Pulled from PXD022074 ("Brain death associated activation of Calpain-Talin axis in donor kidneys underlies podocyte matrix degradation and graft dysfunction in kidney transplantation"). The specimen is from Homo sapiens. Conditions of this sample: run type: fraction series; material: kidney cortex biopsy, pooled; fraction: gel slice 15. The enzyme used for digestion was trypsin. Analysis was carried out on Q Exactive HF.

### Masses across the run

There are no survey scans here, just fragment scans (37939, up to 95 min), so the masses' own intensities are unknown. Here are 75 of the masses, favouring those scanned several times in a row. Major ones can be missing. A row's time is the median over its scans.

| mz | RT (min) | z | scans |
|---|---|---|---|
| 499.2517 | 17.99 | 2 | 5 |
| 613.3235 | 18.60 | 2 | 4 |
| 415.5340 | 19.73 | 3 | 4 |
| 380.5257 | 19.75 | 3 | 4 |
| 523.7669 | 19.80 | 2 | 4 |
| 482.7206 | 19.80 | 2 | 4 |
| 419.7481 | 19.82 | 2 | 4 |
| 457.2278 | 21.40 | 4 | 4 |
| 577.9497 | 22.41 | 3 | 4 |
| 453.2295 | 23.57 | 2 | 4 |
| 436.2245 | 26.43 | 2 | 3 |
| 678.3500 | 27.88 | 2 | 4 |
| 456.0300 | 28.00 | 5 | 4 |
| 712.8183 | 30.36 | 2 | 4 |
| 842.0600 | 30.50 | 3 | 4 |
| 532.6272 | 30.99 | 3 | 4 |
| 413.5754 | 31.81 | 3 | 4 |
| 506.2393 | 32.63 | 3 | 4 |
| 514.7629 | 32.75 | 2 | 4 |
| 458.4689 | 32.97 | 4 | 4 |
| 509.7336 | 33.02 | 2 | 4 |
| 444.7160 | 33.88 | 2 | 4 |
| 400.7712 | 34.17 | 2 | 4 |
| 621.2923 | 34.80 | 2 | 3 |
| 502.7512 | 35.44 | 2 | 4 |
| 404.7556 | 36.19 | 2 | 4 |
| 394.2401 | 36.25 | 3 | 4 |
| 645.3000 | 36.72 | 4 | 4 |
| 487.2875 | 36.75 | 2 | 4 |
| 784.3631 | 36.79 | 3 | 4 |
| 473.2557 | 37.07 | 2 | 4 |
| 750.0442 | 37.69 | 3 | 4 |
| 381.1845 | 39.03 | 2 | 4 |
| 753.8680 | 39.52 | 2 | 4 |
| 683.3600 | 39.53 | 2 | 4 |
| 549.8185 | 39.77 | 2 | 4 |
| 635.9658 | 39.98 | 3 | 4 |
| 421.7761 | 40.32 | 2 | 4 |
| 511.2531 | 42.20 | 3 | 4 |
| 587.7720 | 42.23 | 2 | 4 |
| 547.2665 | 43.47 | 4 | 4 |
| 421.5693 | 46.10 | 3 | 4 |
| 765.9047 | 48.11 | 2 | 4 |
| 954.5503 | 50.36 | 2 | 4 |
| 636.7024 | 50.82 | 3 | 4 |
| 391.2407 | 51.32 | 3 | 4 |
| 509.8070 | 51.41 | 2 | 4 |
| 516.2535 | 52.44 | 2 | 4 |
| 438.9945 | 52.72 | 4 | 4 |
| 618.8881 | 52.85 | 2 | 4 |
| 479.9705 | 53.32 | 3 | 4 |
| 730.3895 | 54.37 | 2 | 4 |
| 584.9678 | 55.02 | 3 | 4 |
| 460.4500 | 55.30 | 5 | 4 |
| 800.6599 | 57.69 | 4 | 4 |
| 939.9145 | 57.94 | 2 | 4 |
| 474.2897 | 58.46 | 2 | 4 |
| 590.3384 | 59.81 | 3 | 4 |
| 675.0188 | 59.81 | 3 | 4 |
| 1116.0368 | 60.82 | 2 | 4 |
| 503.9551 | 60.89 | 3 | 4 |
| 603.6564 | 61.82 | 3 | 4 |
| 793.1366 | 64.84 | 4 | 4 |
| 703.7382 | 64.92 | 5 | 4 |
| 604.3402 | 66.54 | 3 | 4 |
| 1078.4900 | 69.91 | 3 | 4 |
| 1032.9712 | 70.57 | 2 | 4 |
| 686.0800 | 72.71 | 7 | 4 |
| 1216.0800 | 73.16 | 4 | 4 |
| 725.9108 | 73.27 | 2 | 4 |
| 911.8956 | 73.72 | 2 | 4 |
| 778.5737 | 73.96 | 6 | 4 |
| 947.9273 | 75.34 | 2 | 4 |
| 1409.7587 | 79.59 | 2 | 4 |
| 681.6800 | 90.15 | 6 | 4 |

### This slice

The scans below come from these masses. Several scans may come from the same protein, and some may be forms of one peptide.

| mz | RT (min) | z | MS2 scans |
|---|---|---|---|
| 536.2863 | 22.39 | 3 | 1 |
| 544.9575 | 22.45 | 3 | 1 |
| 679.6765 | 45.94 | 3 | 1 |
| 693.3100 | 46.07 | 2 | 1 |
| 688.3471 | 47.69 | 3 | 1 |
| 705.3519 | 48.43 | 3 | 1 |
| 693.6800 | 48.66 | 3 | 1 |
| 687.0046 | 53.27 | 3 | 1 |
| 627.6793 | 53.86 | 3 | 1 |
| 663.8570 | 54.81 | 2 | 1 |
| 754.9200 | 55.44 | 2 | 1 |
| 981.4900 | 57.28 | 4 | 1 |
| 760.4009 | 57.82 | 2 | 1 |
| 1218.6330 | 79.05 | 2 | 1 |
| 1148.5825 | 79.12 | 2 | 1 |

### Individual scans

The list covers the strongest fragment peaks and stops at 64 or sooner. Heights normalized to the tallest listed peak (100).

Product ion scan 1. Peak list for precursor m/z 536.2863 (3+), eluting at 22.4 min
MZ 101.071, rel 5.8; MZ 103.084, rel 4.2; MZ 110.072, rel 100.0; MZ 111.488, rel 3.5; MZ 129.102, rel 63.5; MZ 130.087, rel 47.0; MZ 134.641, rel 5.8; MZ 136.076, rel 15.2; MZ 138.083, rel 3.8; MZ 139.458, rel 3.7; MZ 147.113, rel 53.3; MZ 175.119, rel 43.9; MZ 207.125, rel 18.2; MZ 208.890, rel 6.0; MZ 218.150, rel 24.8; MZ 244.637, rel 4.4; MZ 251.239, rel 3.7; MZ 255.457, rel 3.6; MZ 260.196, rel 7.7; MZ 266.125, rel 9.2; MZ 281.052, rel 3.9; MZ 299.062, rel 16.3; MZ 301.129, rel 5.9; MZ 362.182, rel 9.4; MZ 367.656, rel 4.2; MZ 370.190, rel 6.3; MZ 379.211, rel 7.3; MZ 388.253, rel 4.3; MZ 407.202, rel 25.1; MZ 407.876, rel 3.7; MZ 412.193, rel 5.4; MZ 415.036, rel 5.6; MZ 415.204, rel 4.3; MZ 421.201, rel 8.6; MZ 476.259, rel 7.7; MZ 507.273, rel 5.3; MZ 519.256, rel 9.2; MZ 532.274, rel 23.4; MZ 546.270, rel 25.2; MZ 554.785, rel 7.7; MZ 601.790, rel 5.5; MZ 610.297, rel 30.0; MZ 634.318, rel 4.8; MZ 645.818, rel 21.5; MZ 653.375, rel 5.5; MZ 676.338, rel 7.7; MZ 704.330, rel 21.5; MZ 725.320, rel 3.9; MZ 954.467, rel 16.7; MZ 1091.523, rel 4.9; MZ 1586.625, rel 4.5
Putative peptide: RGSNTTSHLHQAVAK (prob. 99%)
From: Cytochrome b-c1 complex subunit 2, mitochondrial (UQCRC2, P22695)
Assigned peaks:
MZ 101.071, rel 5.8, id immonium Q; MZ 103.084, rel 4.2, id ?; MZ 110.072, rel 100.0, id immonium H; MZ 111.488, rel 3.5, id ?; MZ 129.102, rel 63.5, id y1-H2O; MZ 130.087, rel 47.0, id y1-NH3; MZ 134.641, rel 5.8, id ?; MZ 136.076, rel 15.2, id ?; MZ 138.083, rel 3.8, id ?; MZ 139.458, rel 3.7, id ?; MZ 147.113, rel 53.3, id y1; MZ 175.119, rel 43.9, id ?; MZ 207.125, rel 18.2, id ?; MZ 208.890, rel 6.0, id ?; MZ 218.150, rel 24.8, id y2; MZ 244.637, rel 4.4, id ?; MZ 251.239, rel 3.7, id ?; MZ 255.457, rel 3.6, id ?; MZ 260.196, rel 7.7, id ?; MZ 266.125, rel 9.2, id internal-HQ; MZ 281.052, rel 3.9, id ?; MZ 299.062, rel 16.3, id ?; MZ 301.129, rel 5.9, id ?; MZ 362.182, rel 9.4, id ?; MZ 367.656, rel 4.2, id ?; MZ 370.190, rel 6.3, id ?; MZ 379.211, rel 7.3, id internal-LHQ; MZ 388.253, rel 4.3, id y4; MZ 407.202, rel 25.1, id ?; MZ 407.876, rel 3.7, id ?; MZ 412.193, rel 5.4, id b8-H2O^2+; MZ 415.036, rel 5.6, id ?; MZ 415.204, rel 4.3, id b4; MZ 421.201, rel 8.6, id b8^2+; MZ 476.259, rel 7.7, id ?; MZ 507.273, rel 5.3, id ?; MZ 519.256, rel 9.2, id ?; MZ 532.274, rel 23.4, id ?; MZ 546.270, rel 25.2, id b10^2+; MZ 554.785, rel 7.7, id ?; MZ 601.790, rel 5.5, id b11-NH3^2+; MZ 610.297, rel 30.0, id b11^2+; MZ 634.318, rel 4.8, id ?; MZ 645.818, rel 21.5, id b12^2+; MZ 653.375, rel 5.5, id y6; MZ 676.338, rel 7.7, id a7; MZ 704.330, rel 21.5, id b7; MZ 725.320, rel 3.9, id ?; MZ 954.467, rel 16.7, id b9; MZ 1091.523, rel 4.9, id b10; MZ 1586.625, rel 4.5, id ?

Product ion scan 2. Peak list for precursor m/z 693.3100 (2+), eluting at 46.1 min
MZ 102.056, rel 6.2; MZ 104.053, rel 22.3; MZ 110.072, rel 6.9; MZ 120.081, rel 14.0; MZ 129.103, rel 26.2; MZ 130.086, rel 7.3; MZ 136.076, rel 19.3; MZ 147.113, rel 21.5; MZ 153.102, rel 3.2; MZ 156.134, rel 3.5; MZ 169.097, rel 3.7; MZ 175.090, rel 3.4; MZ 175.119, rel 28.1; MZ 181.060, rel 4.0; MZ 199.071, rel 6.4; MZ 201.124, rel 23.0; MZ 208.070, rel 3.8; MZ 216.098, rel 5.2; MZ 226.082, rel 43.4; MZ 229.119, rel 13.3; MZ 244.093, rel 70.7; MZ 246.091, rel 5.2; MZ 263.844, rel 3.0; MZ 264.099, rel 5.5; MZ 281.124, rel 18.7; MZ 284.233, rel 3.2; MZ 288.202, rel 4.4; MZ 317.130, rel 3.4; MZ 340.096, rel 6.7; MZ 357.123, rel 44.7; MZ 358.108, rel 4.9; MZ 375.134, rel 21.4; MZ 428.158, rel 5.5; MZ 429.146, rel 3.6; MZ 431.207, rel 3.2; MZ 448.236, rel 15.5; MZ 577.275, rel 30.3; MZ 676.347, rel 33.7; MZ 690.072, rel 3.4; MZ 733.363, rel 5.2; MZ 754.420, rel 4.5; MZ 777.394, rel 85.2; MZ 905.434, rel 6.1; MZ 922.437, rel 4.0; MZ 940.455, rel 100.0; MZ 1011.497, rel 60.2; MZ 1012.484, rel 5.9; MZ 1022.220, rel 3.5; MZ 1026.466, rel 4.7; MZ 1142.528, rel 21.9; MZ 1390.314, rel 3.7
Putative peptide: ENMAYTVEC[+57.0215]LR (prob. 99%)
From: Cytochrome b-c1 complex subunit 2, mitochondrial (UQCRC2, P22695)
Assigned peaks:
MZ 102.056, rel 6.2, id a1; MZ 104.053, rel 22.3, id immonium M; MZ 110.072, rel 6.9, id ?; MZ 120.081, rel 14.0, id ?; MZ 129.103, rel 26.2, id ?; MZ 130.086, rel 7.3, id ?; MZ 136.076, rel 19.3, id immonium Y; MZ 147.113, rel 21.5, id ?; MZ 153.102, rel 3.2, id ?; MZ 156.134, rel 3.5, id ?; MZ 169.097, rel 3.7, id ?; MZ 175.090, rel 3.4, id ?; MZ 175.119, rel 28.1, id y1; MZ 181.060, rel 4.0, id ?; MZ 199.071, rel 6.4, id ?; MZ 201.124, rel 23.0, id internal-TV; MZ 208.070, rel 3.8, id ?; MZ 216.098, rel 5.2, id a2; MZ 226.082, rel 43.4, id b2-H2O; MZ 229.119, rel 13.3, id internal-VE; MZ 244.093, rel 70.7, id b2; MZ 246.091, rel 5.2, id internal-NM; MZ 263.844, rel 3.0, id ?; MZ 264.099, rel 5.5, id ?; MZ 281.124, rel 18.7, id ?; MZ 284.233, rel 3.2, id ?; MZ 288.202, rel 4.4, id y2; MZ 317.130, rel 3.4, id internal-NMA; MZ 340.096, rel 6.7, id ?; MZ 357.123, rel 44.7, id b3-H2O; MZ 358.108, rel 4.9, id b3-NH3; MZ 375.134, rel 21.4, id b3; MZ 428.158, rel 5.5, id b4-H2O; MZ 429.146, rel 3.6, id b4-NH3; MZ 431.207, rel 3.2, id y3-NH3; MZ 448.236, rel 15.5, id y3; MZ 577.275, rel 30.3, id y4; MZ 676.347, rel 33.7, id y5; MZ 690.072, rel 3.4, id ?; MZ 733.363, rel 5.2, id ?; MZ 754.420, rel 4.5, id ?; MZ 777.394, rel 85.2, id y6; MZ 905.434, rel 6.1, id ?; MZ 922.437, rel 4.0, id y7-H2O; MZ 940.455, rel 100.0, id y7; MZ 1011.497, rel 60.2, id y8; MZ 1012.484, rel 5.9, id ?; MZ 1022.220, rel 3.5, id ?; MZ 1026.466, rel 4.7, id ?; MZ 1142.528, rel 21.9, id y9; MZ 1390.314, rel 3.7, id ?

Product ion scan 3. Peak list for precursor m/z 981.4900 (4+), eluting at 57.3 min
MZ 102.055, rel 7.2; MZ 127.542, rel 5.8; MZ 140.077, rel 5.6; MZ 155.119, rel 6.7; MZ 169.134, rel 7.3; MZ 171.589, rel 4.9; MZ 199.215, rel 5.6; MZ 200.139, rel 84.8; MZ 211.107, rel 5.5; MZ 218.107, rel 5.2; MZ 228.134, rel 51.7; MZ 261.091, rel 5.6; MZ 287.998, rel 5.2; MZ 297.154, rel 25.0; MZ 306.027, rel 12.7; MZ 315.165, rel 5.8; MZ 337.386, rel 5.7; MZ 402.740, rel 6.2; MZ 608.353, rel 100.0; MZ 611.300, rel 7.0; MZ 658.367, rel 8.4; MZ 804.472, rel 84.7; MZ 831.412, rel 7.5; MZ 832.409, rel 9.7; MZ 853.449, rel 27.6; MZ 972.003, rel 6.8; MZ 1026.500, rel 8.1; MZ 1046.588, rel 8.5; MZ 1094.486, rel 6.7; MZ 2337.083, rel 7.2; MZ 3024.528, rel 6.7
Putative peptide: NLSLEAIQLC[+57.0215]DRDGNKSQDSGIAEMEELPVPHNIK isolated at M+2 (prob. 50%) or NLSLEAIQLC[+57.0215]DRDGN[+0.9840]KSQDSGIAEMEELPVPHNIK isolated at M+1 (prob. 5%)
From: Phytanoyl-CoA hydroxylase-interacting protein-like (PHYHIPL, Q96FC7), if the peptide is right
Assigned peaks, assuming the first:
MZ 102.055, rel 7.2, id immonium E; MZ 127.542, rel 5.8, id ?; MZ 140.077, rel 5.6, id ?; MZ 155.119, rel 6.7, id ?; MZ 169.134, rel 7.3, id ?; MZ 171.589, rel 4.9, id ?; MZ 199.215, rel 5.6, id ?; MZ 200.139, rel 84.8, id a2; MZ 211.107, rel 5.5, id b2-NH3; MZ 218.107, rel 5.2, id ?; MZ 228.134, rel 51.7, id b2; MZ 261.091, rel 5.6, id internal-EM; MZ 287.998, rel 5.2, id ?; MZ 297.154, rel 25.0, id b3-H2O; MZ 306.027, rel 12.7, id ?; MZ 315.165, rel 5.8, id b3; MZ 337.386, rel 5.7, id ?; MZ 402.740, rel 6.2, id y7^2+; MZ 608.353, rel 100.0, id y5; MZ 611.300, rel 7.0, id b6-NH3; MZ 658.367, rel 8.4, id internal-PVPHNI; MZ 804.472, rel 84.7, id y7; MZ 831.412, rel 7.5, id ?; MZ 832.409, rel 9.7, id ?; MZ 853.449, rel 27.6, id ?; MZ 972.003, rel 6.8, id ?; MZ 1026.500, rel 8.1, id ?; MZ 1046.588, rel 8.5, id y9; MZ 1094.486, rel 6.7, id ?; MZ 2337.083, rel 7.2, id ?; MZ 3024.528, rel 6.7, id ?

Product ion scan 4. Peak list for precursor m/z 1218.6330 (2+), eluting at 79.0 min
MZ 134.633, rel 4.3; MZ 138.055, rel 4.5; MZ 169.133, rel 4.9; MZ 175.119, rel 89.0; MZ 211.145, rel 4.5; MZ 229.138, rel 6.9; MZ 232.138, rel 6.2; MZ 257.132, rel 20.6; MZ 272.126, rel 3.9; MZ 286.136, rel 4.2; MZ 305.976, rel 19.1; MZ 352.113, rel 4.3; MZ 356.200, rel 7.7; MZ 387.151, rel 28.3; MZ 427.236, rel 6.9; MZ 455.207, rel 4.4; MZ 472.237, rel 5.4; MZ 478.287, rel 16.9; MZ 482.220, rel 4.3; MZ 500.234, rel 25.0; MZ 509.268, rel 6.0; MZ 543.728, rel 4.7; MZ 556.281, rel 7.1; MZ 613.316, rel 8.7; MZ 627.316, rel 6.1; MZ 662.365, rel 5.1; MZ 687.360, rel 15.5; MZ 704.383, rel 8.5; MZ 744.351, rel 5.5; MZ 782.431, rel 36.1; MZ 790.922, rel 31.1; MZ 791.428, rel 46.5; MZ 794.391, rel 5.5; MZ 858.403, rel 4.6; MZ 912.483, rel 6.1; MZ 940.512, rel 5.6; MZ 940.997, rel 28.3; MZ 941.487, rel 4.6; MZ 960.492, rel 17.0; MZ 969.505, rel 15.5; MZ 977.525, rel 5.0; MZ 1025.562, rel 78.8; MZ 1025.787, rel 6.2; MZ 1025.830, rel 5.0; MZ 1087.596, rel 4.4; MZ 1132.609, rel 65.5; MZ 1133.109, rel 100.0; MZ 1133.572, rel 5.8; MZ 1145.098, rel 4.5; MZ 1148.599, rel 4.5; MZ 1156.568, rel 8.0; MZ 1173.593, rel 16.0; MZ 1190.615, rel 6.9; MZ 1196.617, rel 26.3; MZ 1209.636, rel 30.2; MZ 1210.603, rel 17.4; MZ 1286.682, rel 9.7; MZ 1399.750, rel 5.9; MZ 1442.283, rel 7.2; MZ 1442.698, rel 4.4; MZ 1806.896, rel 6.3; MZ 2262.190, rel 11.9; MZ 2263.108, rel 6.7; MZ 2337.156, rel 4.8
Putative peptide: GDVDILMEFLLNVTTAPEFRR (prob. 99%)
From: Cytochrome b-c1 complex subunit 2, mitochondrial (UQCRC2, P22695)
Assigned peaks:
MZ 134.633, rel 4.3, id ?; MZ 138.055, rel 4.5, id ?; MZ 169.133, rel 4.9, id ?; MZ 175.119, rel 89.0, id y1; MZ 211.145, rel 4.5, id ?; MZ 229.138, rel 6.9, id ?; MZ 232.138, rel 6.2, id ?; MZ 257.132, rel 20.6, id ?; MZ 272.126, rel 3.9, id b3; MZ 286.136, rel 4.2, id ?; MZ 305.976, rel 19.1, id ?; MZ 352.113, rel 4.3, id ?; MZ 356.200, rel 7.7, id ?; MZ 387.151, rel 28.3, id b4; MZ 427.236, rel 6.9, id ?; MZ 455.207, rel 4.4, id ?; MZ 472.237, rel 5.4, id a5; MZ 478.287, rel 16.9, id y3; MZ 482.220, rel 4.3, id b5-H2O; MZ 500.234, rel 25.0, id b5; MZ 509.268, rel 6.0, id ?; MZ 543.728, rel 4.7, id ?; MZ 556.281, rel 7.1, id ?; MZ 613.316, rel 8.7, id b6; MZ 627.316, rel 6.1, id ?; MZ 662.365, rel 5.1, id ?; MZ 687.360, rel 15.5, id y5-NH3; MZ 704.383, rel 8.5, id y5; MZ 744.351, rel 5.5, id b7; MZ 782.431, rel 36.1, id y13^2+; MZ 790.922, rel 31.1, id ?; MZ 791.428, rel 46.5, id ?; MZ 794.391, rel 5.5, id ?; MZ 858.403, rel 4.6, id ?; MZ 912.483, rel 6.1, id y15^2+; MZ 940.512, rel 5.6, id ?; MZ 940.997, rel 28.3, id ?; MZ 941.487, rel 4.6, id ?; MZ 960.492, rel 17.0, id y8-NH3; MZ 969.505, rel 15.5, id ?; MZ 977.525, rel 5.0, id y8; MZ 1025.562, rel 78.8, id y17^2+; MZ 1025.787, rel 6.2, id ?; MZ 1025.830, rel 5.0, id ?; MZ 1087.596, rel 4.4, id ?; MZ 1132.609, rel 65.5, id y19^2+; MZ 1133.109, rel 100.0, id y19^2+ M+1; MZ 1133.572, rel 5.8, id b10; MZ 1145.098, rel 4.5, id ?; MZ 1148.599, rel 4.5, id ?; MZ 1156.568, rel 8.0, id ?; MZ 1173.593, rel 16.0, id y10-NH3; MZ 1190.615, rel 6.9, id y10; MZ 1196.617, rel 26.3, id ?; MZ 1209.636, rel 30.2, id precursor-H2O^2+; MZ 1210.603, rel 17.4, id ?; MZ 1286.682, rel 9.7, id y11-NH3; MZ 1399.750, rel 5.9, id y12-NH3; MZ 1442.283, rel 7.2, id ?; MZ 1442.698, rel 4.4, id b13-NH3; MZ 1806.896, rel 6.3, id y15-NH3; MZ 2262.190, rel 11.9, id b20; MZ 2263.108, rel 6.7, id ?; MZ 2337.156, rel 4.8, id ?

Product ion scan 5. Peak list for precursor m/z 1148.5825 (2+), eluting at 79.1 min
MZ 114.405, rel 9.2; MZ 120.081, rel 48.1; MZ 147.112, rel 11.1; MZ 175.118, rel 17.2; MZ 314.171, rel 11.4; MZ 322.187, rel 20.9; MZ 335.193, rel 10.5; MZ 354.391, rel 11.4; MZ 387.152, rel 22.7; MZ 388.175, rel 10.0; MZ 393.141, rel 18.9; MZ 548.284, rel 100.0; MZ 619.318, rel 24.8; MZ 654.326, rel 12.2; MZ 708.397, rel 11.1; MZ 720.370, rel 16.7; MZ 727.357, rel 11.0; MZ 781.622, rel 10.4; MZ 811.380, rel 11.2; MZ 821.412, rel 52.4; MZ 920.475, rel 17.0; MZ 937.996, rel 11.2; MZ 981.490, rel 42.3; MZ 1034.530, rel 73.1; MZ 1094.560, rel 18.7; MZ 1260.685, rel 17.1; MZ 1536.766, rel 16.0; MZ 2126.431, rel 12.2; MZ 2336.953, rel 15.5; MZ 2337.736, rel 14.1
Putative peptide: GDVDILM[+15.9949]EFLLNVTTAPEFR (prob. 99%)
From: Cytochrome b-c1 complex subunit 2, mitochondrial (UQCRC2, P22695)
Assigned peaks:
MZ 114.405, rel 9.2, id ?; MZ 120.081, rel 48.1, id immonium F; MZ 147.112, rel 11.1, id ?; MZ 175.118, rel 17.2, id y1; MZ 314.171, rel 11.4, id ?; MZ 322.187, rel 20.9, id y2; MZ 335.193, rel 10.5, id ?; MZ 354.391, rel 11.4, id ?; MZ 387.152, rel 22.7, id b4; MZ 388.175, rel 10.0, id ?; MZ 393.141, rel 18.9, id ?; MZ 548.284, rel 100.0, id y4; MZ 619.318, rel 24.8, id y5; MZ 654.326, rel 12.2, id ?; MZ 708.397, rel 11.1, id ?; MZ 720.370, rel 16.7, id y6; MZ 727.357, rel 11.0, id ?; MZ 781.622, rel 10.4, id ?; MZ 811.380, rel 11.2, id ?; MZ 821.412, rel 52.4, id y7; MZ 920.475, rel 17.0, id y8; MZ 937.996, rel 11.2, id ?; MZ 981.490, rel 42.3, id ?; MZ 1034.530, rel 73.1, id y9; MZ 1094.560, rel 18.7, id ?; MZ 1260.685, rel 17.1, id y11; MZ 1536.766, rel 16.0, id ?; MZ 2126.431, rel 12.2, id ?; MZ 2336.953, rel 15.5, id ?; MZ 2337.736, rel 14.1, id ?

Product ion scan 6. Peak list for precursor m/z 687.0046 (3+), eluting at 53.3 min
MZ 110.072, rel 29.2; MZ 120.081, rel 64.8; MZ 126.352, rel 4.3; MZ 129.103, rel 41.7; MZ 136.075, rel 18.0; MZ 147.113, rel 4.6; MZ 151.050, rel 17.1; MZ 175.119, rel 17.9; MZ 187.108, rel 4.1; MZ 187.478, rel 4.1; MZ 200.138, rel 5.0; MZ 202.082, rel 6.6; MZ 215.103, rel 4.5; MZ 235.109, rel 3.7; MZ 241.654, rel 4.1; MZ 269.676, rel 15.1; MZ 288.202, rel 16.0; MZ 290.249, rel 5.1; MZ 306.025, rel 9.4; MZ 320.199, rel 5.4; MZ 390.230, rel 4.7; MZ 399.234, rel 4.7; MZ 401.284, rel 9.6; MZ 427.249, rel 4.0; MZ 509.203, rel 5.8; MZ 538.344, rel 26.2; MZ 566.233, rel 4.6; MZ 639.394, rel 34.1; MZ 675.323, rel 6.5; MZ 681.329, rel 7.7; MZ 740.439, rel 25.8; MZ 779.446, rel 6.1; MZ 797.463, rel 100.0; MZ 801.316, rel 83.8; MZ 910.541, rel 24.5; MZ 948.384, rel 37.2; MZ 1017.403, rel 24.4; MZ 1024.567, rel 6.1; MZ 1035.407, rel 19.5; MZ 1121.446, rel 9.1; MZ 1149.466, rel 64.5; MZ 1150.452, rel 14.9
Putative peptide: AGSRYEDFSNLGTTHLLR with a sodium ion in place of a proton (+21.982 Da); the site is not settled (prob. 90%)
From: Cytochrome b-c1 complex subunit 2, mitochondrial (UQCRC2, P22695)
Assigned peaks:
MZ 110.072, rel 29.2, id immonium H; MZ 120.081, rel 64.8, id immonium F; MZ 126.352, rel 4.3, id ?; MZ 129.103, rel 41.7, id ?; MZ 136.075, rel 18.0, id immonium Y; MZ 147.113, rel 4.6, id ?; MZ 151.050, rel 17.1, id ?; MZ 175.119, rel 17.9, id y1; MZ 187.108, rel 4.1, id ?; MZ 187.478, rel 4.1, id ?; MZ 200.138, rel 5.0, id ?; MZ 202.082, rel 6.6, id internal-SN; MZ 215.103, rel 4.5, id ?; MZ 235.109, rel 3.7, id internal-FS; MZ 241.654, rel 4.1, id ?; MZ 269.676, rel 15.1, id y4^2+; MZ 288.202, rel 16.0, id y2; MZ 290.249, rel 5.1, id ?; MZ 306.025, rel 9.4, id ?; MZ 320.199, rel 5.4, id y5^2+; MZ 390.230, rel 4.7, id y7-H2O^2+; MZ 399.234, rel 4.7, id y7^2+; MZ 401.284, rel 9.6, id y3; MZ 427.249, rel 4.0, id ?; MZ 509.203, rel 5.8, id b9-H2O^2+; MZ 538.344, rel 26.2, id y4; MZ 566.233, rel 4.6, id b10-H2O^2+; MZ 639.394, rel 34.1, id y5; MZ 675.323, rel 6.5, id ?; MZ 681.329, rel 7.7, id precursor-NH3^3+; MZ 740.439, rel 25.8, id y6; MZ 779.446, rel 6.1, id y7-H2O; MZ 797.463, rel 100.0, id y7; MZ 801.316, rel 83.8, id b7; MZ 910.541, rel 24.5, id y8; MZ 948.384, rel 37.2, id b8; MZ 1017.403, rel 24.4, id b9-H2O; MZ 1024.567, rel 6.1, id ?; MZ 1035.407, rel 19.5, id b9; MZ 1121.446, rel 9.1, id ?; MZ 1149.466, rel 64.5, id b10; MZ 1150.452, rel 14.9, id ?

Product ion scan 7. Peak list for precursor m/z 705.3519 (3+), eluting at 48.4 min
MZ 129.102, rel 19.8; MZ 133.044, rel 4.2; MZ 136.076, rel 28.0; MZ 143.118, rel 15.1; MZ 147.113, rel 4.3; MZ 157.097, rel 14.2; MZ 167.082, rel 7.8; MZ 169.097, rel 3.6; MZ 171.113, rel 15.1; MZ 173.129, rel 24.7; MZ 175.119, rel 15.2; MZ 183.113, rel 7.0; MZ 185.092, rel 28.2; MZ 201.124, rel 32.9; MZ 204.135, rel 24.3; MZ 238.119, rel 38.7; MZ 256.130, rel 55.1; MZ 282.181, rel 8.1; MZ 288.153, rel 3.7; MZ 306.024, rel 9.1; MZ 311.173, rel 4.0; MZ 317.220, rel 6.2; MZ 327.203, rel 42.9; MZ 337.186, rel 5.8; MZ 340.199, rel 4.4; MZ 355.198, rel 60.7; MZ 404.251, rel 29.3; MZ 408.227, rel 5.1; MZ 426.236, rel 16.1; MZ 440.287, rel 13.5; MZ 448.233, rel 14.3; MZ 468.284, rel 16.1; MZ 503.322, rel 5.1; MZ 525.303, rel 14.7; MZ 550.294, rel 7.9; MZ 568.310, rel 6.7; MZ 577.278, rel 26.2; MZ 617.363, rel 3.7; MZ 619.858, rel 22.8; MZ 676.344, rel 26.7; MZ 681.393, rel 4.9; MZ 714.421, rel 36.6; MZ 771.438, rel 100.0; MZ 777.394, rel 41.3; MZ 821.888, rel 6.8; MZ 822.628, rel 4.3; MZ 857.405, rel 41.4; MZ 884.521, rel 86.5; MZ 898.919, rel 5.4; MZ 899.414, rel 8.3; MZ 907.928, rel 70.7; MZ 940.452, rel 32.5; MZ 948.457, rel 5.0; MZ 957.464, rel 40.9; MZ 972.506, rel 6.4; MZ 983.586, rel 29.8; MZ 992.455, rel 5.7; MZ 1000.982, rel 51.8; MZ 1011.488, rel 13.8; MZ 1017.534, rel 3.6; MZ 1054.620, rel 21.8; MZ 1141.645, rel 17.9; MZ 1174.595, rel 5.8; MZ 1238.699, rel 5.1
Relative to scan 2, this peptide measures about 728.43 Da heavier. The peaks in common include scan 2's y1, y3, y4, y5, y6, y7 and y8. Moved by the same mass: scan 2's b2 to 972.506 (b9 here).
Putative peptide: LSVTATRENMAYTVEC[+57.0215]LR (prob. 99%)
From: Cytochrome b-c1 complex subunit 2, mitochondrial (UQCRC2, P22695)
Assigned peaks:
MZ 129.102, rel 19.8, id ?; MZ 133.044, rel 4.2, id immonium C(cam); MZ 136.076, rel 28.0, id immonium Y; MZ 143.118, rel 15.1, id ?; MZ 147.113, rel 4.3, id ?; MZ 157.097, rel 14.2, id ?; MZ 167.082, rel 7.8, id ?; MZ 169.097, rel 3.6, id ?; MZ 171.113, rel 15.1, id ?; MZ 173.129, rel 24.7, id a2; MZ 175.119, rel 15.2, id y1; MZ 183.113, rel 7.0, id b2-H2O; MZ 185.092, rel 28.2, id ?; MZ 201.124, rel 32.9, id b2; MZ 204.135, rel 24.3, id ?; MZ 238.119, rel 38.7, id ?; MZ 256.130, rel 55.1, id ?; MZ 282.181, rel 8.1, id b3-H2O; MZ 288.153, rel 3.7, id internal-SVT; MZ 306.024, rel 9.1, id ?; MZ 311.173, rel 4.0, id ?; MZ 317.220, rel 6.2, id ?; MZ 327.203, rel 42.9, id ?; MZ 337.186, rel 5.8, id ?; MZ 340.199, rel 4.4, id ?; MZ 355.198, rel 60.7, id ?; MZ 404.251, rel 29.3, id ?; MZ 408.227, rel 5.1, id ?; MZ 426.236, rel 16.1, id ?; MZ 440.287, rel 13.5, id ?; MZ 448.233, rel 14.3, id y3; MZ 468.284, rel 16.1, id ?; MZ 503.322, rel 5.1, id ?; MZ 525.303, rel 14.7, id ?; MZ 550.294, rel 7.9, id ?; MZ 568.310, rel 6.7, id ?; MZ 577.278, rel 26.2, id y4; MZ 617.363, rel 3.7, id ?; MZ 619.858, rel 22.8, id ?; MZ 676.344, rel 26.7, id y5; MZ 681.393, rel 4.9, id ?; MZ 714.421, rel 36.6, id ?; MZ 771.438, rel 100.0, id ?; MZ 777.394, rel 41.3, id y6; MZ 821.888, rel 6.8, id y13^2+; MZ 822.628, rel 4.3, id ?; MZ 857.405, rel 41.4, id y14^2+; MZ 884.521, rel 86.5, id ?; MZ 898.919, rel 5.4, id y15-H2O^2+; MZ 899.414, rel 8.3, id y15-NH3^2+; MZ 907.928, rel 70.7, id y15^2+; MZ 940.452, rel 32.5, id y7; MZ 948.457, rel 5.0, id y16-H2O^2+; MZ 957.464, rel 40.9, id y16^2+; MZ 972.506, rel 6.4, id b9; MZ 983.586, rel 29.8, id ?; MZ 992.455, rel 5.7, id y17-NH3^2+; MZ 1000.982, rel 51.8, id y17^2+; MZ 1011.488, rel 13.8, id y8; MZ 1017.534, rel 3.6, id ?; MZ 1054.620, rel 21.8, id ?; MZ 1141.645, rel 17.9, id ?; MZ 1174.595, rel 5.8, id b11; MZ 1238.699, rel 5.1, id ?
Apparently also in the isolation window: VAPSAVLGPNVSIGK, 2+, precursor 704.91. Ions: 147.113 y1; 171.113 b2; 204.135 y2; 317.220 y3; 355.198 b4; 404.251 y4; 426.236 b5; 503.322 y5; 525.303 b6; 617.363 y6; 771.438 y8; 884.521 y9; 983.586 y10; 1054.620 y11

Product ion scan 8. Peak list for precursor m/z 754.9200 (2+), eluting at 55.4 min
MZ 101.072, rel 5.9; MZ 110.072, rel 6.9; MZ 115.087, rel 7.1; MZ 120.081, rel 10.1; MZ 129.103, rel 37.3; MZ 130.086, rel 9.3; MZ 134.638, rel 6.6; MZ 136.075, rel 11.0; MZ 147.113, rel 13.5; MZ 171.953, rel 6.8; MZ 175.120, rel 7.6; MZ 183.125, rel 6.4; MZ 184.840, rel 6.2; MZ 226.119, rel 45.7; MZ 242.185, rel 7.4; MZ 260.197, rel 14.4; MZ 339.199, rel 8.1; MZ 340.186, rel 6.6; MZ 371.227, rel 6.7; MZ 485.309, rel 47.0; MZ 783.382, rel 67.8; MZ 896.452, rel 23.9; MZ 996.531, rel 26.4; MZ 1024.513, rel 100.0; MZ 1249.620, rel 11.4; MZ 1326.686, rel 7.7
Putative peptide: [+26.0157]-RWEVADLQPQLK (prob. 85%)
From: Cytochrome b-c1 complex subunit 2, mitochondrial (UQCRC2, P22695)
Assigned peaks:
MZ 101.072, rel 5.9, id immonium Q; MZ 110.072, rel 6.9, id ?; MZ 115.087, rel 7.1, id ?; MZ 120.081, rel 10.1, id ?; MZ 129.103, rel 37.3, id y1-H2O; MZ 130.086, rel 9.3, id y1-NH3; MZ 134.638, rel 6.6, id ?; MZ 136.075, rel 11.0, id ?; MZ 147.113, rel 13.5, id y1; MZ 171.953, rel 6.8, id ?; MZ 175.120, rel 7.6, id ?; MZ 183.125, rel 6.4, id b1; MZ 184.840, rel 6.2, id ?; MZ 226.119, rel 45.7, id internal-QP; MZ 242.185, rel 7.4, id y2-H2O; MZ 260.197, rel 14.4, id y2; MZ 339.199, rel 8.1, id ?; MZ 340.186, rel 6.6, id ?; MZ 371.227, rel 6.7, id y3-NH3; MZ 485.309, rel 47.0, id y4; MZ 783.382, rel 67.8, id b6; MZ 896.452, rel 23.9, id b7; MZ 996.531, rel 26.4, id a8; MZ 1024.513, rel 100.0, id b8; MZ 1249.620, rel 11.4, id b10; MZ 1326.686, rel 7.7, id y11

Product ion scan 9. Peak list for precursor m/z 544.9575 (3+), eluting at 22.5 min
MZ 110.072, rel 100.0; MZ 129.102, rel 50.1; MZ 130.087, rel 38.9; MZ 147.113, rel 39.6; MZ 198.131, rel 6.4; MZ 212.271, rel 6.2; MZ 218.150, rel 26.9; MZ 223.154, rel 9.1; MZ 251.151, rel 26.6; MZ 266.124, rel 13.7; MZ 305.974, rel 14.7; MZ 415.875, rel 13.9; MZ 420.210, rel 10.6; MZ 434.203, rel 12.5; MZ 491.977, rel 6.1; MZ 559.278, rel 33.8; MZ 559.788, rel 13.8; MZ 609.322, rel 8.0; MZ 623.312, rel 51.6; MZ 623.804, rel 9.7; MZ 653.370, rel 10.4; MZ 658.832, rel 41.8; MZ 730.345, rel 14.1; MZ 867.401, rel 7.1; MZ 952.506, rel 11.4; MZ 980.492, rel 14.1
Compared with scan 1, the neutral mass is about 26.01 Da heavier. Shared peaks include scan 1's y1, y2 and y6. Shifted by that mass, divided by the ion's charge: that scan's b7 to 730.345, b8^2+ to 434.203, b9 to 980.492, b10^2+ to 559.278, b11^2+ to 623.312.
Putative peptide: [+26.0157]-RGSNTTSHLHQAVAK (prob. 75%)
From: Cytochrome b-c1 complex subunit 2, mitochondrial (UQCRC2, P22695), if the peptide is right
Assigned peaks:
MZ 110.072, rel 100.0, id immonium H; MZ 129.102, rel 50.1, id y1-H2O; MZ 130.087, rel 38.9, id y1-NH3; MZ 147.113, rel 39.6, id y1; MZ 198.131, rel 6.4, id ?; MZ 212.271, rel 6.2, id ?; MZ 218.150, rel 26.9, id y2; MZ 223.154, rel 9.1, id internal-HL-CO; MZ 251.151, rel 26.6, id internal-HL; MZ 266.124, rel 13.7, id internal-HQ; MZ 305.974, rel 14.7, id ?; MZ 415.875, rel 13.9, id ?; MZ 420.210, rel 10.6, id ?; MZ 434.203, rel 12.5, id b8^2+; MZ 491.977, rel 6.1, id ?; MZ 559.278, rel 33.8, id b10^2+; MZ 559.788, rel 13.8, id ?; MZ 609.322, rel 8.0, id ?; MZ 623.312, rel 51.6, id b11^2+; MZ 623.804, rel 9.7, id ?; MZ 653.370, rel 10.4, id y6; MZ 658.832, rel 41.8, id b12^2+; MZ 730.345, rel 14.1, id b7; MZ 867.401, rel 7.1, id b8; MZ 952.506, rel 11.4, id ?; MZ 980.492, rel 14.1, id b9

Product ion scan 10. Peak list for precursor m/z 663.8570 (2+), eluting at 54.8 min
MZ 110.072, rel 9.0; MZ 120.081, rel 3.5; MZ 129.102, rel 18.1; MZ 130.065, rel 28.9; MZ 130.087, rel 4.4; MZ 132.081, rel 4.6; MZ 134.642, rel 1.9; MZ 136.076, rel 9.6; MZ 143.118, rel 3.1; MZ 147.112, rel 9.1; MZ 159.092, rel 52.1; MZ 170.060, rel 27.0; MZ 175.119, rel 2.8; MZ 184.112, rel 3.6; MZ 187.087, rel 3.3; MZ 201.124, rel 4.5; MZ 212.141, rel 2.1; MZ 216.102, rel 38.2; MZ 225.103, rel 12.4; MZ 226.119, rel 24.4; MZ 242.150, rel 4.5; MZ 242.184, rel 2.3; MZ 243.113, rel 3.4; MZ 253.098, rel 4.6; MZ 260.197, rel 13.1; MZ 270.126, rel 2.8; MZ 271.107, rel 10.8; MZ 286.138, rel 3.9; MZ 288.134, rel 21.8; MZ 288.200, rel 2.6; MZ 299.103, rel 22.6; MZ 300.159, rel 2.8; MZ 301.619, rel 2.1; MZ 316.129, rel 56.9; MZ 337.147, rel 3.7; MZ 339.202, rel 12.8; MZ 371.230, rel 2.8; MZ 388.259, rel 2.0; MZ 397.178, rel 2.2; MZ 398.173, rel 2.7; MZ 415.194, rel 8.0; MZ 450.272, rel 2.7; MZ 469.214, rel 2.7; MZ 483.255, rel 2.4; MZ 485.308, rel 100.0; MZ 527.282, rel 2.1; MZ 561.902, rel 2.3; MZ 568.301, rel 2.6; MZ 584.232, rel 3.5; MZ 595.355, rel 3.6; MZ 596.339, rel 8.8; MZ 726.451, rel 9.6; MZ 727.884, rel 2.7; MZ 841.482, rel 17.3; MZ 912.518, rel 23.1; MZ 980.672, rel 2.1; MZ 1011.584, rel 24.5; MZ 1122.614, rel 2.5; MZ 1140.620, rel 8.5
Compared with scan 8, the neutral mass is about 182.13 Da lighter. The peaks in common include scan 8's y1, y2 and y4.
Putative peptide: WEVADLQPQLK (prob. 99%)
From: Cytochrome b-c1 complex subunit 2, mitochondrial (UQCRC2, P22695)
Assigned peaks:
MZ 110.072, rel 9.0, id ?; MZ 120.081, rel 3.5, id ?; MZ 129.102, rel 18.1, id y1-H2O; MZ 130.065, rel 28.9, id ?; MZ 130.087, rel 4.4, id y1-NH3; MZ 132.081, rel 4.6, id ?; MZ 134.642, rel 1.9, id ?; MZ 136.076, rel 9.6, id ?; MZ 143.118, rel 3.1, id ?; MZ 147.112, rel 9.1, id y1; MZ 159.092, rel 52.1, id immonium W; MZ 170.060, rel 27.0, id ?; MZ 175.119, rel 2.8, id ?; MZ 184.112, rel 3.6, id ?; MZ 187.087, rel 3.3, id ?; MZ 201.124, rel 4.5, id ?; MZ 212.141, rel 2.1, id ?; MZ 216.102, rel 38.2, id ?; MZ 225.103, rel 12.4, id ?; MZ 226.119, rel 24.4, id internal-QP; MZ 242.150, rel 4.5, id internal-LQ; MZ 242.184, rel 2.3, id y2-H2O; MZ 243.113, rel 3.4, id ?; MZ 253.098, rel 4.6, id ?; MZ 260.197, rel 13.1, id y2; MZ 270.126, rel 2.8, id ?; MZ 271.107, rel 10.8, id ?; MZ 286.138, rel 3.9, id internal-VAD; MZ 288.134, rel 21.8, id a2; MZ 288.200, rel 2.6, id ?; MZ 299.103, rel 22.6, id ?; MZ 300.159, rel 2.8, id ?; MZ 301.619, rel 2.1, id ?; MZ 316.129, rel 56.9, id b2; MZ 337.147, rel 3.7, id ?; MZ 339.202, rel 12.8, id internal-LQP; MZ 371.230, rel 2.8, id y3-NH3; MZ 388.259, rel 2.0, id y3; MZ 397.178, rel 2.2, id ?; MZ 398.173, rel 2.7, id ?; MZ 415.194, rel 8.0, id b3; MZ 450.272, rel 2.7, id ?; MZ 469.214, rel 2.7, id ?; MZ 483.255, rel 2.4, id ?; MZ 485.308, rel 100.0, id y4; MZ 527.282, rel 2.1, id ?; MZ 561.902, rel 2.3, id ?; MZ 568.301, rel 2.6, id ?; MZ 584.232, rel 3.5, id ?; MZ 595.355, rel 3.6, id ?; MZ 596.339, rel 8.8, id y5-NH3; MZ 726.451, rel 9.6, id y6; MZ 727.884, rel 2.7, id ?; MZ 841.482, rel 17.3, id y7; MZ 912.518, rel 23.1, id y8; MZ 980.672, rel 2.1, id ?; MZ 1011.584, rel 24.5, id y9; MZ 1122.614, rel 2.5, id y10-H2O; MZ 1140.620, rel 8.5, id y10

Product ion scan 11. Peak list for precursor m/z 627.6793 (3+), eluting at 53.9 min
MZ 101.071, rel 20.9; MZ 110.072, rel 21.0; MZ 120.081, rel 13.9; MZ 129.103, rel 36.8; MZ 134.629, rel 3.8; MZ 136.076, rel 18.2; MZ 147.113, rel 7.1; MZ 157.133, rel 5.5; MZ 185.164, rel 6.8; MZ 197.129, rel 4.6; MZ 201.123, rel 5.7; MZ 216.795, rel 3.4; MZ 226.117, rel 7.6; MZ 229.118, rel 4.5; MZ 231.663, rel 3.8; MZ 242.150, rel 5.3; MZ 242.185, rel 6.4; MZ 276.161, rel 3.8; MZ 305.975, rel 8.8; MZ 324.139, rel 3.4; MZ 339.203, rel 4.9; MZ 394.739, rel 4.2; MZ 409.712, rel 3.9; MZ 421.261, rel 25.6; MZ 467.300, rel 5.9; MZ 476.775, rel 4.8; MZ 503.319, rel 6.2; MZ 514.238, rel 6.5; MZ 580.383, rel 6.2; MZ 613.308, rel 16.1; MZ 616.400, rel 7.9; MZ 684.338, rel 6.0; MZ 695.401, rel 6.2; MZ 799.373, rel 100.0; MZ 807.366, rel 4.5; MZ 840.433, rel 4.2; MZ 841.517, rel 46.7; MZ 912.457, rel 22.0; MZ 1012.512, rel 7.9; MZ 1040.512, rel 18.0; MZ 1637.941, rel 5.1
Putative peptide: [+42.0106]-RWEVADLQPQLKIDK (prob. 75%)
From: Cytochrome b-c1 complex subunit 2, mitochondrial (UQCRC2, P22695), if the peptide is right
Assigned peaks:
MZ 101.071, rel 20.9, id immonium Q; MZ 110.072, rel 21.0, id ?; MZ 120.081, rel 13.9, id ?; MZ 129.103, rel 36.8, id y1-H2O; MZ 134.629, rel 3.8, id ?; MZ 136.076, rel 18.2, id ?; MZ 147.113, rel 7.1, id y1; MZ 157.133, rel 5.5, id ?; MZ 185.164, rel 6.8, id ?; MZ 197.129, rel 4.6, id ?; MZ 201.123, rel 5.7, id internal-EV-CO; MZ 216.795, rel 3.4, id ?; MZ 226.117, rel 7.6, id internal-QP; MZ 229.118, rel 4.5, id internal-EV; MZ 231.663, rel 3.8, id ?; MZ 242.150, rel 5.3, id internal-LQ; MZ 242.185, rel 6.4, id internal-LK; MZ 276.161, rel 3.8, id ?; MZ 305.975, rel 8.8, id ?; MZ 324.139, rel 3.4, id ?; MZ 339.203, rel 4.9, id internal-LQP; MZ 394.739, rel 4.2, id ?; MZ 409.712, rel 3.9, id ?; MZ 421.261, rel 25.6, id y7^2+; MZ 467.300, rel 5.9, id internal-PQLK; MZ 476.775, rel 4.8, id y8-NH3^2+; MZ 503.319, rel 6.2, id y4; MZ 514.238, rel 6.5, id b3; MZ 580.383, rel 6.2, id internal-PQLKI; MZ 613.308, rel 16.1, id b4; MZ 616.400, rel 7.9, id y5; MZ 684.338, rel 6.0, id b5; MZ 695.401, rel 6.2, id ?; MZ 799.373, rel 100.0, id b6; MZ 807.366, rel 4.5, id ?; MZ 840.433, rel 4.2, id ?; MZ 841.517, rel 46.7, id y7; MZ 912.457, rel 22.0, id b7; MZ 1012.512, rel 7.9, id ?; MZ 1040.512, rel 18.0, id b8; MZ 1637.941, rel 5.1, id ?

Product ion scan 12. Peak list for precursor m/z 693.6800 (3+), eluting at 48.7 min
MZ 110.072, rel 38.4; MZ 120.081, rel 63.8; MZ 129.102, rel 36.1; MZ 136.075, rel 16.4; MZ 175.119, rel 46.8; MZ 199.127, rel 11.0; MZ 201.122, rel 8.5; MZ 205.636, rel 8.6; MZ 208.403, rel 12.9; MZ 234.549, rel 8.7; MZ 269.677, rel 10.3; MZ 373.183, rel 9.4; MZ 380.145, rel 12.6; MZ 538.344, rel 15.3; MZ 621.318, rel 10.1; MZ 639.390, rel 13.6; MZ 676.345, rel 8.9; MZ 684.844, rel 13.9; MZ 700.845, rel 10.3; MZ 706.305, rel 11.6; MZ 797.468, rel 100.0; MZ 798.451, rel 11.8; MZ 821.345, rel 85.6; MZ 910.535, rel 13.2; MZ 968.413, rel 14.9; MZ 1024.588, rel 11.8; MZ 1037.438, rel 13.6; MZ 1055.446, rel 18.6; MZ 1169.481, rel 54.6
Compared with scan 6, this peptide measures about 20.03 Da heavier. Shared peaks include that scan's y1, y4, y4^2+, y5, y7 and y8. Moved by the same mass: that scan's b7 to 821.345, b8 to 968.413, b9 to 1055.446, b10 to 1169.481.
Putative peptide: [+42.0106]-AGSRYEDFSNLGTTHLLR (prob. 80%)
From: Cytochrome b-c1 complex subunit 2, mitochondrial (UQCRC2, P22695), if the peptide is right
Assigned peaks:
MZ 110.072, rel 38.4, id immonium H; MZ 120.081, rel 63.8, id immonium F; MZ 129.102, rel 36.1, id ?; MZ 136.075, rel 16.4, id immonium Y; MZ 175.119, rel 46.8, id y1; MZ 199.127, rel 11.0, id ?; MZ 201.122, rel 8.5, id ?; MZ 205.636, rel 8.6, id ?; MZ 208.403, rel 12.9, id ?; MZ 234.549, rel 8.7, id ?; MZ 269.677, rel 10.3, id y4^2+; MZ 373.183, rel 9.4, id ?; MZ 380.145, rel 12.6, id ?; MZ 538.344, rel 15.3, id y4; MZ 621.318, rel 10.1, id ?; MZ 639.390, rel 13.6, id y5; MZ 676.345, rel 8.9, id ?; MZ 684.844, rel 13.9, id ?; MZ 700.845, rel 10.3, id ?; MZ 706.305, rel 11.6, id b6; MZ 797.468, rel 100.0, id y7; MZ 798.451, rel 11.8, id ?; MZ 821.345, rel 85.6, id b7; MZ 910.535, rel 13.2, id y8; MZ 968.413, rel 14.9, id b8; MZ 1024.588, rel 11.8, id y9; MZ 1037.438, rel 13.6, id b9-H2O; MZ 1055.446, rel 18.6, id b9; MZ 1169.481, rel 54.6, id b10

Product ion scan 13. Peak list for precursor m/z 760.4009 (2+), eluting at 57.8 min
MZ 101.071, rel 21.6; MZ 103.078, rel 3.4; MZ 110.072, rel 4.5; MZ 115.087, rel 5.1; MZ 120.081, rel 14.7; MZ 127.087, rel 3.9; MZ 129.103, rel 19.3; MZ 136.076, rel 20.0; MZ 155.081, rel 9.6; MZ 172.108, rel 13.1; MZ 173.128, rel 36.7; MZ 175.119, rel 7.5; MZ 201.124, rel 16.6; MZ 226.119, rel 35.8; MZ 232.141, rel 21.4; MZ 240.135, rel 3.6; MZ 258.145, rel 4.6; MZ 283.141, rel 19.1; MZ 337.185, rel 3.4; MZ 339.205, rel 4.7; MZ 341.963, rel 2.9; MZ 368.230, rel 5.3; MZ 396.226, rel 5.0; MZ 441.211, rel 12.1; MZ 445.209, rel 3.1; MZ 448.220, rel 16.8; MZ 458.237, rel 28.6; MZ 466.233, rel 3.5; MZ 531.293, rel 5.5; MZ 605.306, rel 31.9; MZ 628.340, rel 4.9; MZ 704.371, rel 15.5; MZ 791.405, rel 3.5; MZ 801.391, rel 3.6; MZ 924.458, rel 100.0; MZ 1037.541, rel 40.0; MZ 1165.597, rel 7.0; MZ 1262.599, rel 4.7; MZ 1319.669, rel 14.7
Putative peptide: SLGPQLYGVFPEGR (prob. 99%)
From: Choline/ethanolamine kinase (CHKB, Q9Y259)
Assigned peaks:
MZ 101.071, rel 21.6, id immonium Q; MZ 103.078, rel 3.4, id ?; MZ 110.072, rel 4.5, id ?; MZ 115.087, rel 5.1, id ?; MZ 120.081, rel 14.7, id immonium F; MZ 127.087, rel 3.9, id internal-GP-CO; MZ 129.103, rel 19.3, id ?; MZ 136.076, rel 20.0, id immonium Y; MZ 155.081, rel 9.6, id internal-GP; MZ 172.108, rel 13.1, id ?; MZ 173.128, rel 36.7, id a2; MZ 175.119, rel 7.5, id y1; MZ 201.124, rel 16.6, id b2; MZ 226.119, rel 35.8, id internal-PQ; MZ 232.141, rel 21.4, id y2; MZ 240.135, rel 3.6, id b3-H2O; MZ 258.145, rel 4.6, id b3; MZ 283.141, rel 19.1, id internal-GPQ; MZ 337.185, rel 3.4, id b4-H2O; MZ 339.205, rel 4.7, id internal-PQL; MZ 341.963, rel 2.9, id ?; MZ 368.230, rel 5.3, id ?; MZ 396.226, rel 5.0, id internal-LGPQ; MZ 441.211, rel 12.1, id y4-NH3; MZ 445.209, rel 3.1, id ?; MZ 448.220, rel 16.8, id ?; MZ 458.237, rel 28.6, id y4; MZ 466.233, rel 3.5, id b5-NH3; MZ 531.293, rel 5.5, id ?; MZ 605.306, rel 31.9, id y5; MZ 628.340, rel 4.9, id ?; MZ 704.371, rel 15.5, id y6; MZ 791.405, rel 3.5, id ?; MZ 801.391, rel 3.6, id ?; MZ 924.458, rel 100.0, id y8; MZ 1037.541, rel 40.0, id y9; MZ 1165.597, rel 7.0, id y10; MZ 1262.599, rel 4.7, id ?; MZ 1319.669, rel 14.7, id y12

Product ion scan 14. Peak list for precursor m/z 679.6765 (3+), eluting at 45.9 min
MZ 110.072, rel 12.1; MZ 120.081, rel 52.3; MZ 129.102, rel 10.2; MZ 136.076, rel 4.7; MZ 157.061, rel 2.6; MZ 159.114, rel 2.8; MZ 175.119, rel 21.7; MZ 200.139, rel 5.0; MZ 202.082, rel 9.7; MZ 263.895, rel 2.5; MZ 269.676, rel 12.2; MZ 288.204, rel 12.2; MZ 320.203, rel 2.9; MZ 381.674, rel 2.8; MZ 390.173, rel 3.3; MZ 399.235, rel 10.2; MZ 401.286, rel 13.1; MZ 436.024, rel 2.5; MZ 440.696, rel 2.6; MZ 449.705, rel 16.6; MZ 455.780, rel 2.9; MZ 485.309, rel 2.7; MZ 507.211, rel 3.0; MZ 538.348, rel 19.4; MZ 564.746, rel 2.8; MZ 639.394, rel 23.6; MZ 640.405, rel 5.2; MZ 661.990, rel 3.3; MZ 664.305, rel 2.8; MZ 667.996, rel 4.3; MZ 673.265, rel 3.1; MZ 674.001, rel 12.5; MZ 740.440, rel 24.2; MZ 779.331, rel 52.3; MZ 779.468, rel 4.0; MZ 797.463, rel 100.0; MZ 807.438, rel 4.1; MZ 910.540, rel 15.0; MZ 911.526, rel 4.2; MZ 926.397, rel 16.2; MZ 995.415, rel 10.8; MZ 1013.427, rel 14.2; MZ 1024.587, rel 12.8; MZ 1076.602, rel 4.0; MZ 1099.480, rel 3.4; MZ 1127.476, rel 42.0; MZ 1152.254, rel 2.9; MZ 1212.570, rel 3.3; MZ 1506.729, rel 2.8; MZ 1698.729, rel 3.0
Relative to scan 6, the neutral mass is about 21.98 Da lighter. The peaks in common include scan 6's y4, y4^2+, y5, y5^2+, y6, y7, y7^2+ and y8. Moved by the same mass: scan 6's b7 to 779.331, b8 to 926.397, b9 to 1013.427, b10 to 1127.476.
Putative peptide: AGSRYEDFSNLGTTHLLR (prob. 99%)
From: Cytochrome b-c1 complex subunit 2, mitochondrial (UQCRC2, P22695)
Assigned peaks:
MZ 110.072, rel 12.1, id immonium H; MZ 120.081, rel 52.3, id immonium F; MZ 129.102, rel 10.2, id ?; MZ 136.076, rel 4.7, id immonium Y; MZ 157.061, rel 2.6, id ?; MZ 159.114, rel 2.8, id ?; MZ 175.119, rel 21.7, id y1; MZ 200.139, rel 5.0, id ?; MZ 202.082, rel 9.7, id internal-SN; MZ 263.895, rel 2.5, id ?; MZ 269.676, rel 12.2, id y4^2+; MZ 288.204, rel 12.2, id y2; MZ 320.203, rel 2.9, id y5^2+; MZ 381.674, rel 2.8, id ?; MZ 390.173, rel 3.3, id b7^2+; MZ 399.235, rel 10.2, id y7^2+; MZ 401.286, rel 13.1, id y3; MZ 436.024, rel 2.5, id ?; MZ 440.696, rel 2.6, id ?; MZ 449.705, rel 16.6, id ?; MZ 455.780, rel 2.9, id y8^2+; MZ 485.309, rel 2.7, id ?; MZ 507.211, rel 3.0, id ?; MZ 538.348, rel 19.4, id y4; MZ 564.746, rel 2.8, id ?; MZ 639.394, rel 23.6, id y5; MZ 640.405, rel 5.2, id ?; MZ 661.990, rel 3.3, id ?; MZ 664.305, rel 2.8, id b6; MZ 667.996, rel 4.3, id ?; MZ 673.265, rel 3.1, id ?; MZ 674.001, rel 12.5, id precursor-NH3^3+; MZ 740.440, rel 24.2, id y6; MZ 779.331, rel 52.3, id b7; MZ 779.468, rel 4.0, id ?; MZ 797.463, rel 100.0, id y7; MZ 807.438, rel 4.1, id ?; MZ 910.540, rel 15.0, id y8; MZ 911.526, rel 4.2, id ?; MZ 926.397, rel 16.2, id b8; MZ 995.415, rel 10.8, id b9-H2O; MZ 1013.427, rel 14.2, id b9; MZ 1024.587, rel 12.8, id y9; MZ 1076.602, rel 4.0, id ?; MZ 1099.480, rel 3.4, id a10; MZ 1127.476, rel 42.0, id b10; MZ 1152.254, rel 2.9, id ?; MZ 1212.570, rel 3.3, id ?; MZ 1506.729, rel 2.8, id ?; MZ 1698.729, rel 3.0, id ?

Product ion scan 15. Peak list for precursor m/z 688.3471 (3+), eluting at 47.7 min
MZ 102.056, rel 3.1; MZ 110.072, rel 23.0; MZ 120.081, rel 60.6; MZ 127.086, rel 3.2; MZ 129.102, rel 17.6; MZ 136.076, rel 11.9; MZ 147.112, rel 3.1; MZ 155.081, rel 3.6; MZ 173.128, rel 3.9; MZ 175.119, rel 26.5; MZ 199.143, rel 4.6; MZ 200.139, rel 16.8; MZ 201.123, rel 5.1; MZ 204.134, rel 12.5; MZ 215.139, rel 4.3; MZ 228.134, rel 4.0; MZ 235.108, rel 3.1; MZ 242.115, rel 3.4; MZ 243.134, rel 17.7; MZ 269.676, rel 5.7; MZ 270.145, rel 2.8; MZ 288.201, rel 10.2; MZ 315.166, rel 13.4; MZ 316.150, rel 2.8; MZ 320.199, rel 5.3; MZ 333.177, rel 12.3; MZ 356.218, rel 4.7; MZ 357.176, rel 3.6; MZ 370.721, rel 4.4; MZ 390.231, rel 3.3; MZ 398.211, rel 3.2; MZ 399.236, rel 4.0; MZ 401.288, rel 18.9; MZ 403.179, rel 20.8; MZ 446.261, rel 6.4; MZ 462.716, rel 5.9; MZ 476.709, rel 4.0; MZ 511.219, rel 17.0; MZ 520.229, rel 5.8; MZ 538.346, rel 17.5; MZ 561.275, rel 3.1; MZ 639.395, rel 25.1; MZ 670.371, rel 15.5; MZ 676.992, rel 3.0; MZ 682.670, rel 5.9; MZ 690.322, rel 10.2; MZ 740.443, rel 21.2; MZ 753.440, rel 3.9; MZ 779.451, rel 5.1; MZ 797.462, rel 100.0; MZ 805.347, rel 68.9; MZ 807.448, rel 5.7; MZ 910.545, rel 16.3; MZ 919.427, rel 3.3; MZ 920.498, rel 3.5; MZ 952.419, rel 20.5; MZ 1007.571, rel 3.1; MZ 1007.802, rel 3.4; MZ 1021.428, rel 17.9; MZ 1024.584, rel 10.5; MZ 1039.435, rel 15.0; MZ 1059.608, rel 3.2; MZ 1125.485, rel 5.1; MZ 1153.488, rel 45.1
Against scan 14, this peptide measures about 26.01 Da heavier. The peaks in common include that scan's y4^2+, y5, y5^2+, y6, y7, y7^2+, y8 and y9. Shifted by that mass, divided by the ion's charge: that scan's b6 to 690.322, b7 to 805.347, b7^2+ to 403.179, b8 to 952.419, b9 to 1039.435.
Putative peptide: [+26.0157]-AGSRYEDFSNLGTTHLLR (prob. 90%)
From: Cytochrome b-c1 complex subunit 2, mitochondrial (UQCRC2, P22695)
Assigned peaks:
MZ 102.056, rel 3.1, id immonium E; MZ 110.072, rel 23.0, id immonium H; MZ 120.081, rel 60.6, id immonium F; MZ 127.086, rel 3.2, id a2; MZ 129.102, rel 17.6, id ?; MZ 136.076, rel 11.9, id immonium Y; MZ 147.112, rel 3.1, id ?; MZ 155.081, rel 3.6, id b2; MZ 173.128, rel 3.9, id ?; MZ 175.119, rel 26.5, id y1; MZ 199.143, rel 4.6, id ?; MZ 200.139, rel 16.8, id internal-NL-CO; MZ 201.123, rel 5.1, id ?; MZ 204.134, rel 12.5, id ?; MZ 215.139, rel 4.3, id ?; MZ 228.134, rel 4.0, id internal-NL; MZ 235.108, rel 3.1, id internal-FS; MZ 242.115, rel 3.4, id b3; MZ 243.134, rel 17.7, id ?; MZ 269.676, rel 5.7, id y4^2+; MZ 270.145, rel 2.8, id ?; MZ 288.201, rel 10.2, id y2; MZ 315.166, rel 13.4, id internal-SNL; MZ 316.150, rel 2.8, id ?; MZ 320.199, rel 5.3, id y5^2+; MZ 333.177, rel 12.3, id ?; MZ 356.218, rel 4.7, id ?; MZ 357.176, rel 3.6, id ?; MZ 370.721, rel 4.4, id y6^2+; MZ 390.231, rel 3.3, id y7-H2O^2+; MZ 398.211, rel 3.2, id b4; MZ 399.236, rel 4.0, id y7^2+; MZ 401.288, rel 18.9, id y3; MZ 403.179, rel 20.8, id b7^2+; MZ 446.261, rel 6.4, id ?; MZ 462.716, rel 5.9, id ?; MZ 476.709, rel 4.0, id b8^2+; MZ 511.219, rel 17.0, id b9-H2O^2+; MZ 520.229, rel 5.8, id b9^2+; MZ 538.346, rel 17.5, id y4; MZ 561.275, rel 3.1, id b5; MZ 639.395, rel 25.1, id y5; MZ 670.371, rel 15.5, id ?; MZ 676.992, rel 3.0, id ?; MZ 682.670, rel 5.9, id precursor-NH3^3+; MZ 690.322, rel 10.2, id b6; MZ 740.443, rel 21.2, id y6; MZ 753.440, rel 3.9, id ?; MZ 779.451, rel 5.1, id y7-H2O; MZ 797.462, rel 100.0, id y7; MZ 805.347, rel 68.9, id b7; MZ 807.448, rel 5.7, id ?; MZ 910.545, rel 16.3, id y8; MZ 919.427, rel 3.3, id ?; MZ 920.498, rel 3.5, id ?; MZ 952.419, rel 20.5, id b8; MZ 1007.571, rel 3.1, id y9-NH3; MZ 1007.802, rel 3.4, id ?; MZ 1021.428, rel 17.9, id b9-H2O; MZ 1024.584, rel 10.5, id y9; MZ 1039.435, rel 15.0, id b9; MZ 1059.608, rel 3.2, id ?; MZ 1125.485, rel 5.1, id ?; MZ 1153.488, rel 45.1, id b10

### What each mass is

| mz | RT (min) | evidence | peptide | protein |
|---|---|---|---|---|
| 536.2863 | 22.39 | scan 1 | RGSNTTSHLHQAVAK | UQCRC2 |
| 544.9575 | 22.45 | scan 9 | [+26.0157]-RGSNTTSHLHQAVAK (uncertain) | UQCRC2, if the peptide is right |
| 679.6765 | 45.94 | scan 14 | AGSRYEDFSNLGTTHLLR | UQCRC2 |
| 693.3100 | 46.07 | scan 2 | ENMAYTVEC[+57.0215]LR | UQCRC2 |
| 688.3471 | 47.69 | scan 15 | [+26.0157]-AGSRYEDFSNLGTTHLLR | UQCRC2 |
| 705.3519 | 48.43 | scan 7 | LSVTATRENMAYTVEC[+57.0215]LR | UQCRC2 |
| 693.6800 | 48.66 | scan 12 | [+42.0106]-AGSRYEDFSNLGTTHLLR (uncertain) | UQCRC2, if the peptide is right |
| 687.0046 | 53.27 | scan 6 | AGSRYEDFSNLGTTHLLR with a sodium ion in place of a proton (+21.982 Da) (unlocalised) | UQCRC2 |
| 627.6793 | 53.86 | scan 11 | [+42.0106]-RWEVADLQPQLKIDK (uncertain) | UQCRC2, if the peptide is right |
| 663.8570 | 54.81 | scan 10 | WEVADLQPQLK | UQCRC2 |
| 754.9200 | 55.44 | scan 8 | [+26.0157]-RWEVADLQPQLK | UQCRC2 |
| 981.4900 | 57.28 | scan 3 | NLSLEAIQLC[+57.0215]DRDGNKSQDSGIAEMEELPVPHNIK isolated at M+2 (uncertain) | PHYHIPL, if the peptide is right |
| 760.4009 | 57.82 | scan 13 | SLGPQLYGVFPEGR | CHKB |
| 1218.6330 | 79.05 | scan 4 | GDVDILMEFLLNVTTAPEFRR | UQCRC2 |
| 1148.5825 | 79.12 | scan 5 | GDVDILM[+15.9949]EFLLNVTTAPEFR | UQCRC2 |

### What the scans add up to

- Scans 1, 2, 4, 5, 6, 7, 8, 10, 14 and 15: 8 peptides of Cytochrome b-c1 complex subunit 2, mitochondrial (UQCRC2, P22695). These scans cover residues 67-84, 110-159 and 301-315 of its 453 residues. Scans 9, 11 and 12 may belong here too.